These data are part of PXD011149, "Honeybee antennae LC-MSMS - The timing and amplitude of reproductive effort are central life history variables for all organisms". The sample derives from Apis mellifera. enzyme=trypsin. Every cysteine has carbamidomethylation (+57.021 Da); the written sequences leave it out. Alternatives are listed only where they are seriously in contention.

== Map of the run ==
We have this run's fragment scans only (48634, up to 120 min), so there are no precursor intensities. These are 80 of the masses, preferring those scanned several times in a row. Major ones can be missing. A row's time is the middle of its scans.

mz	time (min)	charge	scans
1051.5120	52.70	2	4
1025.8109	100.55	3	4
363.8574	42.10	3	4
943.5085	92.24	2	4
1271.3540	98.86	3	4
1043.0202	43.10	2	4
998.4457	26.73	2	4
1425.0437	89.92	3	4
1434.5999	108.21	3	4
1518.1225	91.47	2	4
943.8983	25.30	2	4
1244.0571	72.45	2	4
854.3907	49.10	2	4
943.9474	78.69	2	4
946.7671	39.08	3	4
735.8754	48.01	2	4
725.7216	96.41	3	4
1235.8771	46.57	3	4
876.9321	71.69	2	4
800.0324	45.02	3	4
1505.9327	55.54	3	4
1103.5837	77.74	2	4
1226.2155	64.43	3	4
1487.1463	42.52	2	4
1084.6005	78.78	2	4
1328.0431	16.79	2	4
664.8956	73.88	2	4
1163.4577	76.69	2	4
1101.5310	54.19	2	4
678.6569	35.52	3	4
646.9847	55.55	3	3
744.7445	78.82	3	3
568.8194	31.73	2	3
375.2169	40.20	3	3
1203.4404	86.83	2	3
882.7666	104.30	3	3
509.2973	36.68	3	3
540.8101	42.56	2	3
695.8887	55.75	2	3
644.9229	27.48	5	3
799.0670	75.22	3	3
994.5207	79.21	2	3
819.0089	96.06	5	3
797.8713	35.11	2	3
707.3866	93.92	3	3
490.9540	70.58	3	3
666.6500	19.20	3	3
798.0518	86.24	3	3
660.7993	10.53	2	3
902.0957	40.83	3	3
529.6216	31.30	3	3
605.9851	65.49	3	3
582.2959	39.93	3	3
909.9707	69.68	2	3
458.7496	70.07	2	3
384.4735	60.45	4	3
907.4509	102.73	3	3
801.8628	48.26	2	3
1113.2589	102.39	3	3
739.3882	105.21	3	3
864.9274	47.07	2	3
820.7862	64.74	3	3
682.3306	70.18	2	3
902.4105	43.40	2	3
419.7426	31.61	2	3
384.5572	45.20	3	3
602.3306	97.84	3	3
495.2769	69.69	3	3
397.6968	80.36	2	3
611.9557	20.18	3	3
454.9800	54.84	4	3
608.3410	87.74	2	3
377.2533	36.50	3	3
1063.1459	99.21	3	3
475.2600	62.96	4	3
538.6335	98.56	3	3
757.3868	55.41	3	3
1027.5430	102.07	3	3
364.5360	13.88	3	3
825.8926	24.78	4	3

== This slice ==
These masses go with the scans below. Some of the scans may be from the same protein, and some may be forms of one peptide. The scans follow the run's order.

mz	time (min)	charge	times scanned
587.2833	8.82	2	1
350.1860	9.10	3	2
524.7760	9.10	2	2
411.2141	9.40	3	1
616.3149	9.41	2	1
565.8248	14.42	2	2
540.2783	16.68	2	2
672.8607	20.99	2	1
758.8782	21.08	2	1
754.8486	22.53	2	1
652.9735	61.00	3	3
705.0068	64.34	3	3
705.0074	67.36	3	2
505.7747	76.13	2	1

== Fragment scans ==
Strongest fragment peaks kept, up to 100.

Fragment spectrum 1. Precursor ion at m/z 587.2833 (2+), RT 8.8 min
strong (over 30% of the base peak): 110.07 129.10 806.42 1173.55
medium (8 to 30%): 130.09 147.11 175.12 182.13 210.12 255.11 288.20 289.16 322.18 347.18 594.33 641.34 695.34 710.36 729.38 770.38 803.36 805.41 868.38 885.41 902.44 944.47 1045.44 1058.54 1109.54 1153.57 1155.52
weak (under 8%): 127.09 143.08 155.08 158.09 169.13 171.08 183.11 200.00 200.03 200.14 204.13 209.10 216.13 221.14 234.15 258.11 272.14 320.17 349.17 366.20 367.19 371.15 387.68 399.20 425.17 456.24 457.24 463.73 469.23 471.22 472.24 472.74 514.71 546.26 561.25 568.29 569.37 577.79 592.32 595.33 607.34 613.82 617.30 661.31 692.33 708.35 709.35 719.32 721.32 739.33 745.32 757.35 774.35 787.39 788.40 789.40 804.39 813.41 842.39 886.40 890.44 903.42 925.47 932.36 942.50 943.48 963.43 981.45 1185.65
Candidate: DRVGEAAADGGR, probability 99%
From: Microtubule-associated protein futsch isoform X1 (LOC409051, A0A7M7L2Y3)
Marked peaks:
- y1-NH3+, 158.09
- y1+, 175.12
- b2-NH3+, 255.11
- b2+, 272.14
- y3+, 289.16
- y6+, 546.26
- y7+, 617.30
- b8+, 770.38
- y9+, 803.36
- b9-NH3+, 868.38
- b9+, 885.41
- y10+, 902.44
- b11-H2O+, 981.45
- y11+, 1058.54

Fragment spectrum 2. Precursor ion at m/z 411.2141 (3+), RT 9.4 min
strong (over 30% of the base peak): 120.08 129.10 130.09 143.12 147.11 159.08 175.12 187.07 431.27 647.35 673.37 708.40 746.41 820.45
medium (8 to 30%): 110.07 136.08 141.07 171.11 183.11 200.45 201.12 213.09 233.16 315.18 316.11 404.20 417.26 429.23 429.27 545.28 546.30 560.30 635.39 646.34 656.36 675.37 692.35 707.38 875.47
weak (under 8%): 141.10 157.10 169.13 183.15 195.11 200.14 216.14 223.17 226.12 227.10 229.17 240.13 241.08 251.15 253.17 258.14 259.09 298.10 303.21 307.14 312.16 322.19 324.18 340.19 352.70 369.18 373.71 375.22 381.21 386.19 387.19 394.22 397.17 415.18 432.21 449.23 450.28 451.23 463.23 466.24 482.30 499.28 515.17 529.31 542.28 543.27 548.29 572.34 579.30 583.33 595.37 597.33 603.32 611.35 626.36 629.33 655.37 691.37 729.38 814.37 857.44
Candidate: AVGEEVTDGAKR, probability 99%
From: Microtubule-associated protein futsch isoform X1 (LOC409051, A0A7M7L2Y3)
Marked peaks:
- a2+, 143.12
- b2+, 171.11
- y1+, 175.12
- a3+, 200.14
- y4++, 216.14
- int(GEE-H2O), 298.10
- y2+, 303.21
- int(GEE), 316.11
- y6++, 324.18
- y7++, 373.71
- int(VGEE), 415.18
- y8-H2O++, 429.23
- y4+, 431.27
- y5+, 546.30
- y6-H2O+, 629.33
- y6+, 647.35
- y7-NH3+, 729.38
- y7+, 746.41
- y8-H2O+, 857.44
- y8+, 875.47

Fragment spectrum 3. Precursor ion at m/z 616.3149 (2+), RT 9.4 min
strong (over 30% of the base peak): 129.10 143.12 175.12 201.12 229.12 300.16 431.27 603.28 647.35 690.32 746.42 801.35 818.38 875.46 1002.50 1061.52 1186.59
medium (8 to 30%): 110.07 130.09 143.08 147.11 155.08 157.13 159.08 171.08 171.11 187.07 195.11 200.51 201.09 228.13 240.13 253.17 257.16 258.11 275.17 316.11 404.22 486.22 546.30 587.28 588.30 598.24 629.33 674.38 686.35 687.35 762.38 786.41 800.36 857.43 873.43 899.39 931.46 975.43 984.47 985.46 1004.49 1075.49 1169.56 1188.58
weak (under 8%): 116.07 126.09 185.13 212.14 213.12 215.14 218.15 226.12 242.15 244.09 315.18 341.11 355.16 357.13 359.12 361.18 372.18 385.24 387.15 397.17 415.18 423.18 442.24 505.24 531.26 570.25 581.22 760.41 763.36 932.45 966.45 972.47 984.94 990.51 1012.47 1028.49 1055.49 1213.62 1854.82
Same neutral mass as scan 2, in a different charge state and at about the same time. Recurring here: scan 2's b2+, y1+, y4+, y5+, y6+, y7+ and y8+.
Candidate: AVGEEVTDGAKR, probability 99%
From: Microtubule-associated protein futsch isoform X1 (LOC409051, A0A7M7L2Y3)
Marked peaks:
- a2+, 143.12
- b2+, 171.11
- y1+, 175.12
- b3+, 228.13
- int(DGA), 244.09
- int(GAK), 257.16
- y6-H2O++, 315.18
- int(GEE), 316.11
- int(DGAK), 372.18
- int(VGEE), 415.18
- y4+, 431.27
- b5+, 486.22
- y10++, 531.26
- y5+, 546.30
- y6-H2O+, 629.33
- y6+, 647.35
- y7+, 746.42
- y8+, 875.46
- y10+, 1061.52

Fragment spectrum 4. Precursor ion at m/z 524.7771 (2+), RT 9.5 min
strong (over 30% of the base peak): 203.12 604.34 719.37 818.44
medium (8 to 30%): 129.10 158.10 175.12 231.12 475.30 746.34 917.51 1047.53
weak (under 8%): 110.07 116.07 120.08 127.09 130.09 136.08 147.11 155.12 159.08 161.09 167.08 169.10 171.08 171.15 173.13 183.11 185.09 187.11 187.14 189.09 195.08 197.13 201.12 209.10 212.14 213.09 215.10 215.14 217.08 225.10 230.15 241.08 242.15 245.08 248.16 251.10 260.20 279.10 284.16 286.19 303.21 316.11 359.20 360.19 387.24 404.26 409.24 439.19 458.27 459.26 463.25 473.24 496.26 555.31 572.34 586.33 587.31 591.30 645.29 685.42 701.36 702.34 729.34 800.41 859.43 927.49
Candidate: MVVDEATKR, probability 99%
From: Microtubule-associated protein futsch isoform X1 (LOC409051, A0A7M7L2Y3)
Marked peaks:
- y1+, 175.12
- int(VD-CO), 187.11
- a2+, 203.12
- int(TK-H2O), 212.14
- int(VD), 215.10
- int(DE-CO), 217.08
- int(TK), 230.15
- b2+, 231.12
- int(DE), 245.08
- y2-NH3+, 286.19
- y2+, 303.21
- int(DEA), 316.11
- y6++, 360.19
- y3-NH3+, 387.24
- y3+, 404.26
- y4-NH3+, 458.27
- y8++, 459.26
- y4+, 475.30
- y5-H2O+, 586.33
- y5-NH3+, 587.31
- y5+, 604.34
- b6+, 645.29
- y6-H2O+, 701.36
- y6-NH3+, 702.34
- y6+, 719.37
- b7+, 746.34
- y7+, 818.44
- y8+, 917.51

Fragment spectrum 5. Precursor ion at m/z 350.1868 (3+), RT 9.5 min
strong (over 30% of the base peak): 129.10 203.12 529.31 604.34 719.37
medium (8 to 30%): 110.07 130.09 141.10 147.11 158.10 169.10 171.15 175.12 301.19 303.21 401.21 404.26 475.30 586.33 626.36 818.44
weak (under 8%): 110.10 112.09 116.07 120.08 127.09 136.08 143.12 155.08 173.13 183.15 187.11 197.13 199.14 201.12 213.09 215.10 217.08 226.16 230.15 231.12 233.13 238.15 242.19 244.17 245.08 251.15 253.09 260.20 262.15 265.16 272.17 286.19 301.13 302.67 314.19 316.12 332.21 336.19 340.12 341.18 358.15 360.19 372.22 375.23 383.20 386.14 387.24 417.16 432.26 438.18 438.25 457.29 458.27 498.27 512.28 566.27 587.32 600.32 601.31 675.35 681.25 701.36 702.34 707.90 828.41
Same neutral mass as scan 4, in a different charge state and at about the same time. Recurring here: that scan's y1+, y2+, y3+, y4+, y5+, y6+, y6++ and y7+.
Candidate: MVVDEATKR, probability 99%
From: Microtubule-associated protein futsch isoform X1 (LOC409051, A0A7M7L2Y3)
Marked peaks:
- R-NH3 immonium, 112.09
- int(VV-CO), 171.15
- y1+, 175.12
- int(VD-CO), 187.11
- int(VV), 199.14
- a2+, 203.12
- int(VD), 215.10
- int(DE-CO), 217.08
- int(TK), 230.15
- b2+, 231.12
- y4++, 238.15
- int(DE), 245.08
- y2-NH3+, 286.19
- int(ATK), 301.19
- y5++, 302.67
- y2+, 303.21
- int(DEA), 316.12
- y6++, 360.19
- y3-NH3+, 387.24
- y7-NH3++, 401.21
- y3+, 404.26
- int(DEAT), 417.16
- y4-H2O+, 457.29
- y4-NH3+, 458.27
- y4+, 475.30
- y5-H2O+, 586.33
- y5+, 604.34
- y6-H2O+, 701.36
- y6-NH3+, 702.34
- y6+, 719.37
- y7+, 818.44

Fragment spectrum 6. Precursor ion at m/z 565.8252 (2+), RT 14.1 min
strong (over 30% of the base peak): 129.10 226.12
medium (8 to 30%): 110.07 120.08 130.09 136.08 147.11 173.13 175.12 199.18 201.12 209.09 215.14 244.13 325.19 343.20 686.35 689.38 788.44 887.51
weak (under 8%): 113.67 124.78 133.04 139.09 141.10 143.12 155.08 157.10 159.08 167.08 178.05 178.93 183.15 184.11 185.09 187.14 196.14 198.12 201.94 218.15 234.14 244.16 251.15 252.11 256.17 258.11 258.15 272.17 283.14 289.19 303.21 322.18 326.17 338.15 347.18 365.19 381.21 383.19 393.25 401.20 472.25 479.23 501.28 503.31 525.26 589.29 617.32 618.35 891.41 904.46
Candidate: DKVVADTLAAK, probability 99%
From: Microtubule-associated protein futsch isoform X1 (LOC409051, A0A7M7L2Y3)
Marked peaks:
- y1-H2O+, 129.10
- y1-NH3+, 130.09
- y1+, 147.11
- y2-NH3+, 201.12
- y2+, 218.15
- b2-H2O+, 226.12
- b2+, 244.13
- int(LAA), 256.17
- y3+, 289.19
- b3-H2O+, 325.19
- b3-NH3+, 326.17
- b3+, 343.20
- b7++, 365.19
- int(ADTL), 401.20
- y5+, 503.31
- y6+, 618.35
- y7+, 689.38
- y8+, 788.44
- y9+, 887.51

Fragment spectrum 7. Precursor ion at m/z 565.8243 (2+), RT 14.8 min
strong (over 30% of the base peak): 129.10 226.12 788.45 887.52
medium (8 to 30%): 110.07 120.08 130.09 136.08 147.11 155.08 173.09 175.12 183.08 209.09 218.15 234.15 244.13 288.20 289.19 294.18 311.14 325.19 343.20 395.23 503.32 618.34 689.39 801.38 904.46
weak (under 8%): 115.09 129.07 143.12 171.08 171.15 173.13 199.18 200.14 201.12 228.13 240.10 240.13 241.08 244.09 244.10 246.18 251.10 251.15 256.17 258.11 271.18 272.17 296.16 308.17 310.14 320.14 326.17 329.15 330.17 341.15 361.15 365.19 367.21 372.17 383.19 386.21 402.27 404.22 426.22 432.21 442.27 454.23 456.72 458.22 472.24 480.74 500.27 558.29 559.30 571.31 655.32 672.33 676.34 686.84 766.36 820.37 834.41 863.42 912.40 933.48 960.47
The same precursor as scan 6. Recurring here: scan 6's y1+, y2+, y3+, y5+, y6+, y7+, y8+ and y9+.
Candidate: DKVVADTLAAK, probability 99%
From: Microtubule-associated protein futsch isoform X1 (LOC409051, A0A7M7L2Y3)
Marked peaks:
- y1-H2O+, 129.10
- y1-NH3+, 130.09
- y1+, 147.11
- y2-H2O+, 200.14
- y2-NH3+, 201.12
- y2+, 218.15
- b2-H2O+, 226.12
- b2+, 244.13
- int(LAA), 256.17
- y3-H2O+, 271.18
- y3+, 289.19
- b3-H2O+, 325.19
- b3-NH3+, 326.17
- b3+, 343.20
- b7++, 365.19
- y4+, 402.27
- b4+, 442.27
- y5+, 503.32
- y6+, 618.34
- y7+, 689.39
- y8+, 788.45
- y9+, 887.52

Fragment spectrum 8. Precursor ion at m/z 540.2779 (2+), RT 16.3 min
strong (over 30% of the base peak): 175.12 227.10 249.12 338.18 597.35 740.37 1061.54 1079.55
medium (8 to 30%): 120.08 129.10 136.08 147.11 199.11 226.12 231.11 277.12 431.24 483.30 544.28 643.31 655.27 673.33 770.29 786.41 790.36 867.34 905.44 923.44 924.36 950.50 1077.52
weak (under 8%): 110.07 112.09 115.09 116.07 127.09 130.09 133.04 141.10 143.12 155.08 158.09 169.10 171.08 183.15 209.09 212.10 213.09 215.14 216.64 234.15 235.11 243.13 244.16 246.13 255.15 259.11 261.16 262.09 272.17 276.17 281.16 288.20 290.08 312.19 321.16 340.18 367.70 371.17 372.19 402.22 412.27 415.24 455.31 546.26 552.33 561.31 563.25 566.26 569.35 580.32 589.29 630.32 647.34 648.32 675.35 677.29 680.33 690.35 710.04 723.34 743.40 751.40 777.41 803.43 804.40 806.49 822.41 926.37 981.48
Candidate: EFLEETRR, probability 98%
From: Microtubule-associated protein futsch isoform X1 (LOC409051, A0A7M7L2Y3)
Marked peaks:
- R-NH3 immonium, 112.09
- F immonium, 120.08
- y1-NH3+, 158.09
- y1+, 175.12
- a2+, 249.12
- b2-H2O+, 259.11
- b2+, 277.12
- y4++, 281.16
- b3-H2O+, 372.19
- y6++, 402.22
- y3-NH3+, 415.24
- y4-NH3+, 544.28
- y4+, 561.31
- y5-NH3+, 673.33
- y5+, 690.35
- y6-NH3+, 786.41
- y6+, 803.43
- b7+, 905.44
- y7+, 950.50
- p+, 1079.55

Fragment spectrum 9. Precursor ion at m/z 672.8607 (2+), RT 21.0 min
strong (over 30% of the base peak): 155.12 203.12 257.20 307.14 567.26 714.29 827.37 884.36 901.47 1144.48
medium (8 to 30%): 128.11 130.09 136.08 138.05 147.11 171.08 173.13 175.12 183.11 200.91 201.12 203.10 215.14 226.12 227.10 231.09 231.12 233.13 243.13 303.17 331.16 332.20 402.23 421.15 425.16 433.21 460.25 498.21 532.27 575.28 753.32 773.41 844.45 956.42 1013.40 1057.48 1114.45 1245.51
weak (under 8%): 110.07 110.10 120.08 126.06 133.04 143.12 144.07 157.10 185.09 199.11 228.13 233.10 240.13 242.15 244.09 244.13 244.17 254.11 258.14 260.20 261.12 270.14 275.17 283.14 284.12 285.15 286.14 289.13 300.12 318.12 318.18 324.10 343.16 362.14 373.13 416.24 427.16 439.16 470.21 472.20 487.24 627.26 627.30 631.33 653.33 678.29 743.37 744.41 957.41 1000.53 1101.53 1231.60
Candidate: ISSGVGAVVDGAGGAK, probability 99%
From: Microtubule-associated protein futsch isoform X1 (LOC409051, A0A7M7L2Y3)
Marked peaks:
- y1-NH3+, 130.09
- y1+, 147.11
- a2+, 173.13
- b2-H2O+, 183.11
- b2+, 201.12
- int(SGV-H2O), 226.12
- int(VGA), 228.13
- int(DGA), 244.09
- int(SGV), 244.13
- y3-NH3+, 258.14
- b3-H2O+, 270.14
- y3+, 275.17
- int(GVGA), 285.15
- int(SSGV), 331.16
- int(VDGA), 343.16
- y6+, 460.25
- y7+, 575.28
- y9+, 773.41
- y10+, 844.45
- y11+, 901.47
Another precursor seems to contribute: VMTEMGEPYCK, 2+, precursor 672.79. Ions: y2+ 307.14, y3+ 470.21, y4+ 567.26, y6+ 753.32, y7+ 884.36, y8+ 1013.40, y9+ 1114.45

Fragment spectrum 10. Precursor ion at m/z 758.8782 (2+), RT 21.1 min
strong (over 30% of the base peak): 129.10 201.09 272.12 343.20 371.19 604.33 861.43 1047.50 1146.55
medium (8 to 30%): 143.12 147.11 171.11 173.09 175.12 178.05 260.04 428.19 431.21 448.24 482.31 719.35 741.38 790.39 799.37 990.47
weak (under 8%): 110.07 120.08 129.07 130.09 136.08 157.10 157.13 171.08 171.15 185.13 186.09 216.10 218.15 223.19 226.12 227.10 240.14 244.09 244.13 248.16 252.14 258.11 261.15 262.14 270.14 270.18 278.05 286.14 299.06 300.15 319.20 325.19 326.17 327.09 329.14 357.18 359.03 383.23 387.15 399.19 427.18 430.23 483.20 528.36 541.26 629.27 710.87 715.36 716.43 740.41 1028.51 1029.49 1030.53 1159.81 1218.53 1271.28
Candidate: AEAVVGEAADGVEATK, probability 99%
From: Microtubule-associated protein futsch isoform X1 (LOC409051, A0A7M7L2Y3)
Marked peaks:
- y1-H2O+, 129.10
- y1-NH3+, 130.09
- int(AV-CO), 143.12
- y1+, 147.11
- int(VG), 157.10
- int(AV), 171.11
- a2+, 173.09
- b2+, 201.09
- int(ADG), 244.09
- a3+, 244.13
- y2+, 248.16
- int(GEA), 258.11
- int(AVV), 270.18
- b3+, 272.12
- int(VGE), 286.14
- int(EAV), 300.15
- y3+, 319.20
- int(GEAA), 329.14
- a4+, 343.20
- b4+, 371.19
- y4-H2O+, 430.23
- y9++, 431.21
- y4+, 448.24
- y6+, 604.33
- y7+, 719.35
- y8+, 790.39
- y9+, 861.43
- y10+, 990.47
- y11-H2O+, 1029.49
- y11+, 1047.50
- y12+, 1146.55

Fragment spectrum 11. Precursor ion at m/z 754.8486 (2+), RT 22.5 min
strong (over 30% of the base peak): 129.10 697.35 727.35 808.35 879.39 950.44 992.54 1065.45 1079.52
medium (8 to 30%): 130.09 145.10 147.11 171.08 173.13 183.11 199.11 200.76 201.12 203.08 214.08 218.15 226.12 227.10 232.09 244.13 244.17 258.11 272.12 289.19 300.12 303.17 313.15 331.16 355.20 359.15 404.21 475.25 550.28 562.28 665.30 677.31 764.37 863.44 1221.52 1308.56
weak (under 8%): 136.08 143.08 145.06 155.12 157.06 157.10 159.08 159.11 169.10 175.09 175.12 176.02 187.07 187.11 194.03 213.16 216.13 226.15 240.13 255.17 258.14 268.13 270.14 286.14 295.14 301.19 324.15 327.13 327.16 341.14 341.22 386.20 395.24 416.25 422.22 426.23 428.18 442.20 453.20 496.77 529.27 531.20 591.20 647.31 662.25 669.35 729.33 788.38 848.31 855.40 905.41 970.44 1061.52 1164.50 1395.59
Candidate: ISSGVDAAMDSADAAK, probability 99%
From: Microtubule-associated protein futsch isoform X1 (LOC409051, A0A7M7L2Y3)
Marked peaks:
- y1-H2O+, 129.10
- y1-NH3+, 130.09
- y1+, 147.11
- a2+, 173.13
- b2-H2O+, 183.11
- b2+, 201.12
- int(SSG-H2O), 214.08
- y2+, 218.15
- int(SGV-H2O), 226.12
- int(SSG), 232.09
- int(SGV), 244.13
- int(DAA), 258.11
- b3-H2O+, 270.14
- int(GVD), 272.12
- int(VDA), 286.14
- y3+, 289.19
- b4-H2O+, 327.16
- int(SSGV), 331.16
- int(SGVD), 359.15
- y4-H2O+, 386.20
- y4+, 404.21
- b5-H2O+, 426.23
- y5+, 475.25
- y6+, 562.28
- y7+, 677.31
- y8+, 808.35
- y9+, 879.39
- y10+, 950.44
- y11+, 1065.45
- y12+, 1164.50
- y13+, 1221.52
- y14+, 1308.56
- y15+, 1395.59

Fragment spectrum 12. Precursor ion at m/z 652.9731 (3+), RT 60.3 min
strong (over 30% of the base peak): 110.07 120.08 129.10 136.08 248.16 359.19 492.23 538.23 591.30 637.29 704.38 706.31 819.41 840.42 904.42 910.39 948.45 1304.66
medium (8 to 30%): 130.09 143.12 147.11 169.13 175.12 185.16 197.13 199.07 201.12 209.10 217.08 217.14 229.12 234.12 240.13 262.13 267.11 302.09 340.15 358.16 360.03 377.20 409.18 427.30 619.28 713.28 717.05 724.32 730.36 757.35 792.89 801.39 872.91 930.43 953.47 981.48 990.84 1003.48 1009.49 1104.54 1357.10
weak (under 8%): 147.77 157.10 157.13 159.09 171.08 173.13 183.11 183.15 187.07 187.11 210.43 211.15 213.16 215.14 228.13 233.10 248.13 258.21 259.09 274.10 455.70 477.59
Candidate: HAAEEVSEGVEDLVDETK, probability 99%
From: Microtubule-associated protein futsch isoform X1 (LOC409051, A0A7M7L2Y3)
Marked peaks:
- H immonium, 110.07
- y1-H2O+, 129.10
- y1-NH3+, 130.09
- y1+, 147.11
- int(GV), 157.10
- int(LV-CO), 185.16
- int(EG), 187.07
- int(VS), 187.11
- int(SE-H2O), 199.07
- int(EV-CO), 201.12
- b2+, 209.10
- int(LV), 213.16
- int(SE), 217.08
- int(EV), 229.12
- y2+, 248.16
- b3-H2O+, 262.13
- int(SEG), 274.10
- int(EEV-H2O), 340.15
- int(EEV), 358.16
- y3-H2O+, 359.19
- y3+, 377.20
- b4+, 409.18
- b9++, 455.70
- y4+, 492.23
- b5+, 538.23
- y5+, 591.30
- b6-H2O+, 619.28
- b6+, 637.29
- y6+, 704.38
- b7-H2O+, 706.31
- b7+, 724.32
- y7-H2O+, 801.39
- y7+, 819.41
- b9+, 910.39
- y8-H2O+, 930.43
- y8+, 948.45
- y10+, 1104.54

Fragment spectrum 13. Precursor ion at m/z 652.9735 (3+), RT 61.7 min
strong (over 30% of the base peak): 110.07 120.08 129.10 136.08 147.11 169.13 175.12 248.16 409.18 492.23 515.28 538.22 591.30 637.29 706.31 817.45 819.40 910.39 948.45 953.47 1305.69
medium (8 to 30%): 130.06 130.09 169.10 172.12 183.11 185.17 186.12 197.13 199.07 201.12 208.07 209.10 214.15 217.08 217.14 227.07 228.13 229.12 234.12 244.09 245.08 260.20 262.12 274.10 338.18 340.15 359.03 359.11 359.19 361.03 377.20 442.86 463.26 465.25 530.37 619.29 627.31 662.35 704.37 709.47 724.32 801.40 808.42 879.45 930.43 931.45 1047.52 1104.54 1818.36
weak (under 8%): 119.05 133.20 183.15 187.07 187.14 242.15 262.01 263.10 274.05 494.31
The same precursor as scan 12. Recurring here: that scan's y2+, y3+, y4+, y5+, y6+, y7+, y8+ and y10+.
Candidate: HAAEEVSEGVEDLVDETK, probability 99%
From: Microtubule-associated protein futsch isoform X1 (LOC409051, A0A7M7L2Y3)
Marked peaks:
- H immonium, 110.07
- y1-H2O+, 129.10
- y1-NH3+, 130.09
- y1+, 147.11
- int(EG), 187.07
- int(SE-H2O), 199.07
- int(EV-CO), 201.12
- b2+, 209.10
- int(SE), 217.08
- int(ED-H2O), 227.07
- int(EV), 229.12
- int(ED), 245.08
- y2+, 248.16
- int(SEG), 274.10
- y3-H2O+, 359.19
- y3+, 377.20
- b4+, 409.18
- y4+, 492.23
- b5+, 538.22
- y5+, 591.30
- b6-H2O+, 619.29
- b6+, 637.29
- y6+, 704.37
- b7-H2O+, 706.31
- b7+, 724.32
- y7-H2O+, 801.40
- y7+, 819.40
- b9+, 910.39
- y8-H2O+, 930.43
- y8+, 948.45
- y9+, 1047.52
- y10+, 1104.54

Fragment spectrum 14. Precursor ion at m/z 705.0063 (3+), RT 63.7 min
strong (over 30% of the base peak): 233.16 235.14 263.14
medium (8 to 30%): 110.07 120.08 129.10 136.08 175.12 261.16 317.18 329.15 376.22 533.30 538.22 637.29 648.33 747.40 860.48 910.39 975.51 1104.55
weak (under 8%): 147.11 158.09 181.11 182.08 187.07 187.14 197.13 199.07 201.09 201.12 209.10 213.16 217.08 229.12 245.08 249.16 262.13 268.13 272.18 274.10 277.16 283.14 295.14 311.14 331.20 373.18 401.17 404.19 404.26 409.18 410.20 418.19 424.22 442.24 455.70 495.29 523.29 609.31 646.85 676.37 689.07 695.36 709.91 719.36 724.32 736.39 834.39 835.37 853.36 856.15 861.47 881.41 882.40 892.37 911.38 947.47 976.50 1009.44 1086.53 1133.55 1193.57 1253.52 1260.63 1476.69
Compared with scan 13, this peptide measures about 156.10 Da heavier. Shared peaks include that scan's b2+, b4+, b5+, b6+, b7+ and b9+. Shifted by that mass: that scan's y2+ to 404.26 (y3+ here), y3+ to 533.30 (y4+ here), y4+ to 648.33 (y5+ here), y5+ to 747.40 (y6+ here), y6+ to 860.48 (y7+ here).
Candidate: HAAEEVSEGVEDLVDETKR, probability 99%
From: Microtubule-associated protein futsch isoform X1 (LOC409051, A0A7M7L2Y3)
Marked peaks:
- H immonium, 110.07
- y1-NH3+, 158.09
- y1+, 175.12
- a2+, 181.11
- b2+, 209.10
- b3-H2O+, 262.13
- int(SEG), 274.10
- int(AAEE), 401.17
- y3+, 404.26
- b4+, 409.18
- b8-H2O++, 418.19
- b9++, 455.70
- y4+, 533.30
- b5+, 538.22
- b6+, 637.29
- y5+, 648.33
- y12++, 695.36
- b7+, 724.32
- y6+, 747.40
- b8-H2O+, 835.37
- b8+, 853.36
- y7+, 860.48
- a9+, 882.40
- b9-H2O+, 892.37
- b9+, 910.39
- y8+, 975.51
- b10+, 1009.44
- y9-H2O+, 1086.53
- y9+, 1104.55
- b12+, 1253.52
- y11+, 1260.63
- y13+, 1476.69

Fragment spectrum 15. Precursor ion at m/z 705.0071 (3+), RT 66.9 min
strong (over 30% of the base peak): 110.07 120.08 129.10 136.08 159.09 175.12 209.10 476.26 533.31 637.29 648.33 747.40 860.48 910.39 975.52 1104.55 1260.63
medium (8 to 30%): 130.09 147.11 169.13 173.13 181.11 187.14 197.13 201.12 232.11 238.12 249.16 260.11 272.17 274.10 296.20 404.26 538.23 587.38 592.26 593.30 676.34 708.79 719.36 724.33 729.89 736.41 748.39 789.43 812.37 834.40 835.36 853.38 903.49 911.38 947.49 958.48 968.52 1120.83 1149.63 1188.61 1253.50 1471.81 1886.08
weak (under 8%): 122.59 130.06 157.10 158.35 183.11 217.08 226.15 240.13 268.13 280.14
Same precursor as scan 14, but 3 min later. Recurring here: scan 14's y3+, y4+, y5+, y6+, y7+, y8+, y9+ and y11+.
Candidate: HAAEEVSEGVEDLVDETKR, probability 99%
From: Microtubule-associated protein futsch isoform X1 (LOC409051, A0A7M7L2Y3)
Marked peaks:
- H immonium, 110.07
- int(GV-CO), 129.10
- int(GV), 157.10
- y1+, 175.12
- a2+, 181.11
- b2+, 209.10
- int(SE), 217.08
- int(SEG), 274.10
- b3+, 280.14
- y3+, 404.26
- y4+, 533.31
- b5+, 538.23
- y10-H2O++, 593.30
- b6+, 637.29
- y5+, 648.33
- b7+, 724.33
- y6+, 747.40
- b8-H2O+, 835.36
- b8+, 853.38
- y7+, 860.48
- b9+, 910.39
- y8-NH3+, 958.48
- y8+, 975.52
- y9+, 1104.55
- y11+, 1260.63

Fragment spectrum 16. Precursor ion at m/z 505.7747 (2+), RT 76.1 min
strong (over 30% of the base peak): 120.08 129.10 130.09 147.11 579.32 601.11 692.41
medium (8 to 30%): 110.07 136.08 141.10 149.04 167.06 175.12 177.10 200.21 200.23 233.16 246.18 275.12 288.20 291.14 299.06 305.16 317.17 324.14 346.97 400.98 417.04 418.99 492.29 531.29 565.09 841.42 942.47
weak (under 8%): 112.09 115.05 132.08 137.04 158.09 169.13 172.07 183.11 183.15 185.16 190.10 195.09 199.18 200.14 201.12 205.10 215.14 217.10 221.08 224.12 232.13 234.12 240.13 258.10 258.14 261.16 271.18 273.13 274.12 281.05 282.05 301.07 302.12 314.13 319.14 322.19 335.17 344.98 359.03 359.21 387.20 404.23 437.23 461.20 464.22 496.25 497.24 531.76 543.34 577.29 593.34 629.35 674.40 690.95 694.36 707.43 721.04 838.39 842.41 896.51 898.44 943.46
Candidate: GGGFLSGLFR, probability 99%
From: Microtubule-associated protein futsch isoform X1 (LOC409051, A0A7M7L2Y3)
Marked peaks:
- R-NH3 immonium, 112.09
- b2+, 115.05
- F immonium, 120.08
- y1-NH3+, 158.09
- b3+, 172.07
- y1+, 175.12
- int(LSG-H2O), 240.13
- int(LSG), 258.14
- a4+, 291.14
- y2-NH3+, 305.16
- b4+, 319.14
- y2+, 322.19
- y4+, 492.29
- y5+, 579.32
- y6-H2O+, 674.40
- y6+, 692.41

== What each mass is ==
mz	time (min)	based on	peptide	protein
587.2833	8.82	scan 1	DRVGEAAADGGR	Microtubule-associated protein futsch isoform X1 (A0A7M7L2Y3)
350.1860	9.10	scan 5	MVVDEATKR	Microtubule-associated protein futsch isoform X1 (A0A7M7L2Y3)
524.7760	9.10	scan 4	MVVDEATKR	Microtubule-associated protein futsch isoform X1 (A0A7M7L2Y3)
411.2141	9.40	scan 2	AVGEEVTDGAKR	Microtubule-associated protein futsch isoform X1 (A0A7M7L2Y3)
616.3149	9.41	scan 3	AVGEEVTDGAKR	Microtubule-associated protein futsch isoform X1 (A0A7M7L2Y3)
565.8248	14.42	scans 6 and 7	DKVVADTLAAK	Microtubule-associated protein futsch isoform X1 (A0A7M7L2Y3)
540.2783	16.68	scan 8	EFLEETRR	Microtubule-associated protein futsch isoform X1 (A0A7M7L2Y3)
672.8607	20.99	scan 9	ISSGVGAVVDGAGGAK	Microtubule-associated protein futsch isoform X1 (A0A7M7L2Y3)
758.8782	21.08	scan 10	AEAVVGEAADGVEATK	Microtubule-associated protein futsch isoform X1 (A0A7M7L2Y3)
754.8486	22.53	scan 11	ISSGVDAAMDSADAAK	Microtubule-associated protein futsch isoform X1 (A0A7M7L2Y3)
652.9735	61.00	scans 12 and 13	HAAEEVSEGVEDLVDETK	Microtubule-associated protein futsch isoform X1 (A0A7M7L2Y3)
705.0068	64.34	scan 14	HAAEEVSEGVEDLVDETKR	Microtubule-associated protein futsch isoform X1 (A0A7M7L2Y3)
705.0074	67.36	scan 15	HAAEEVSEGVEDLVDETKR	Microtubule-associated protein futsch isoform X1 (A0A7M7L2Y3)
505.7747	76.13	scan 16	GGGFLSGLFR	Microtubule-associated protein futsch isoform X1 (A0A7M7L2Y3)

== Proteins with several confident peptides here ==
- Scans 1, 2, 3, 4, 5, 6, 7, 8, 9, 10, 11, 12, 13, 14, 15 and 16: 11 peptides of Microtubule-associated protein futsch isoform X1 (LOC409051, A0A7M7L2Y3). These scans cover residues 3050-3065, 3103-3110, 3283-3294, 3334-3344, 3375-3386, 3621-3636, 3650-3659, 3663-3681 and 3747-3771 of its 6124 residues.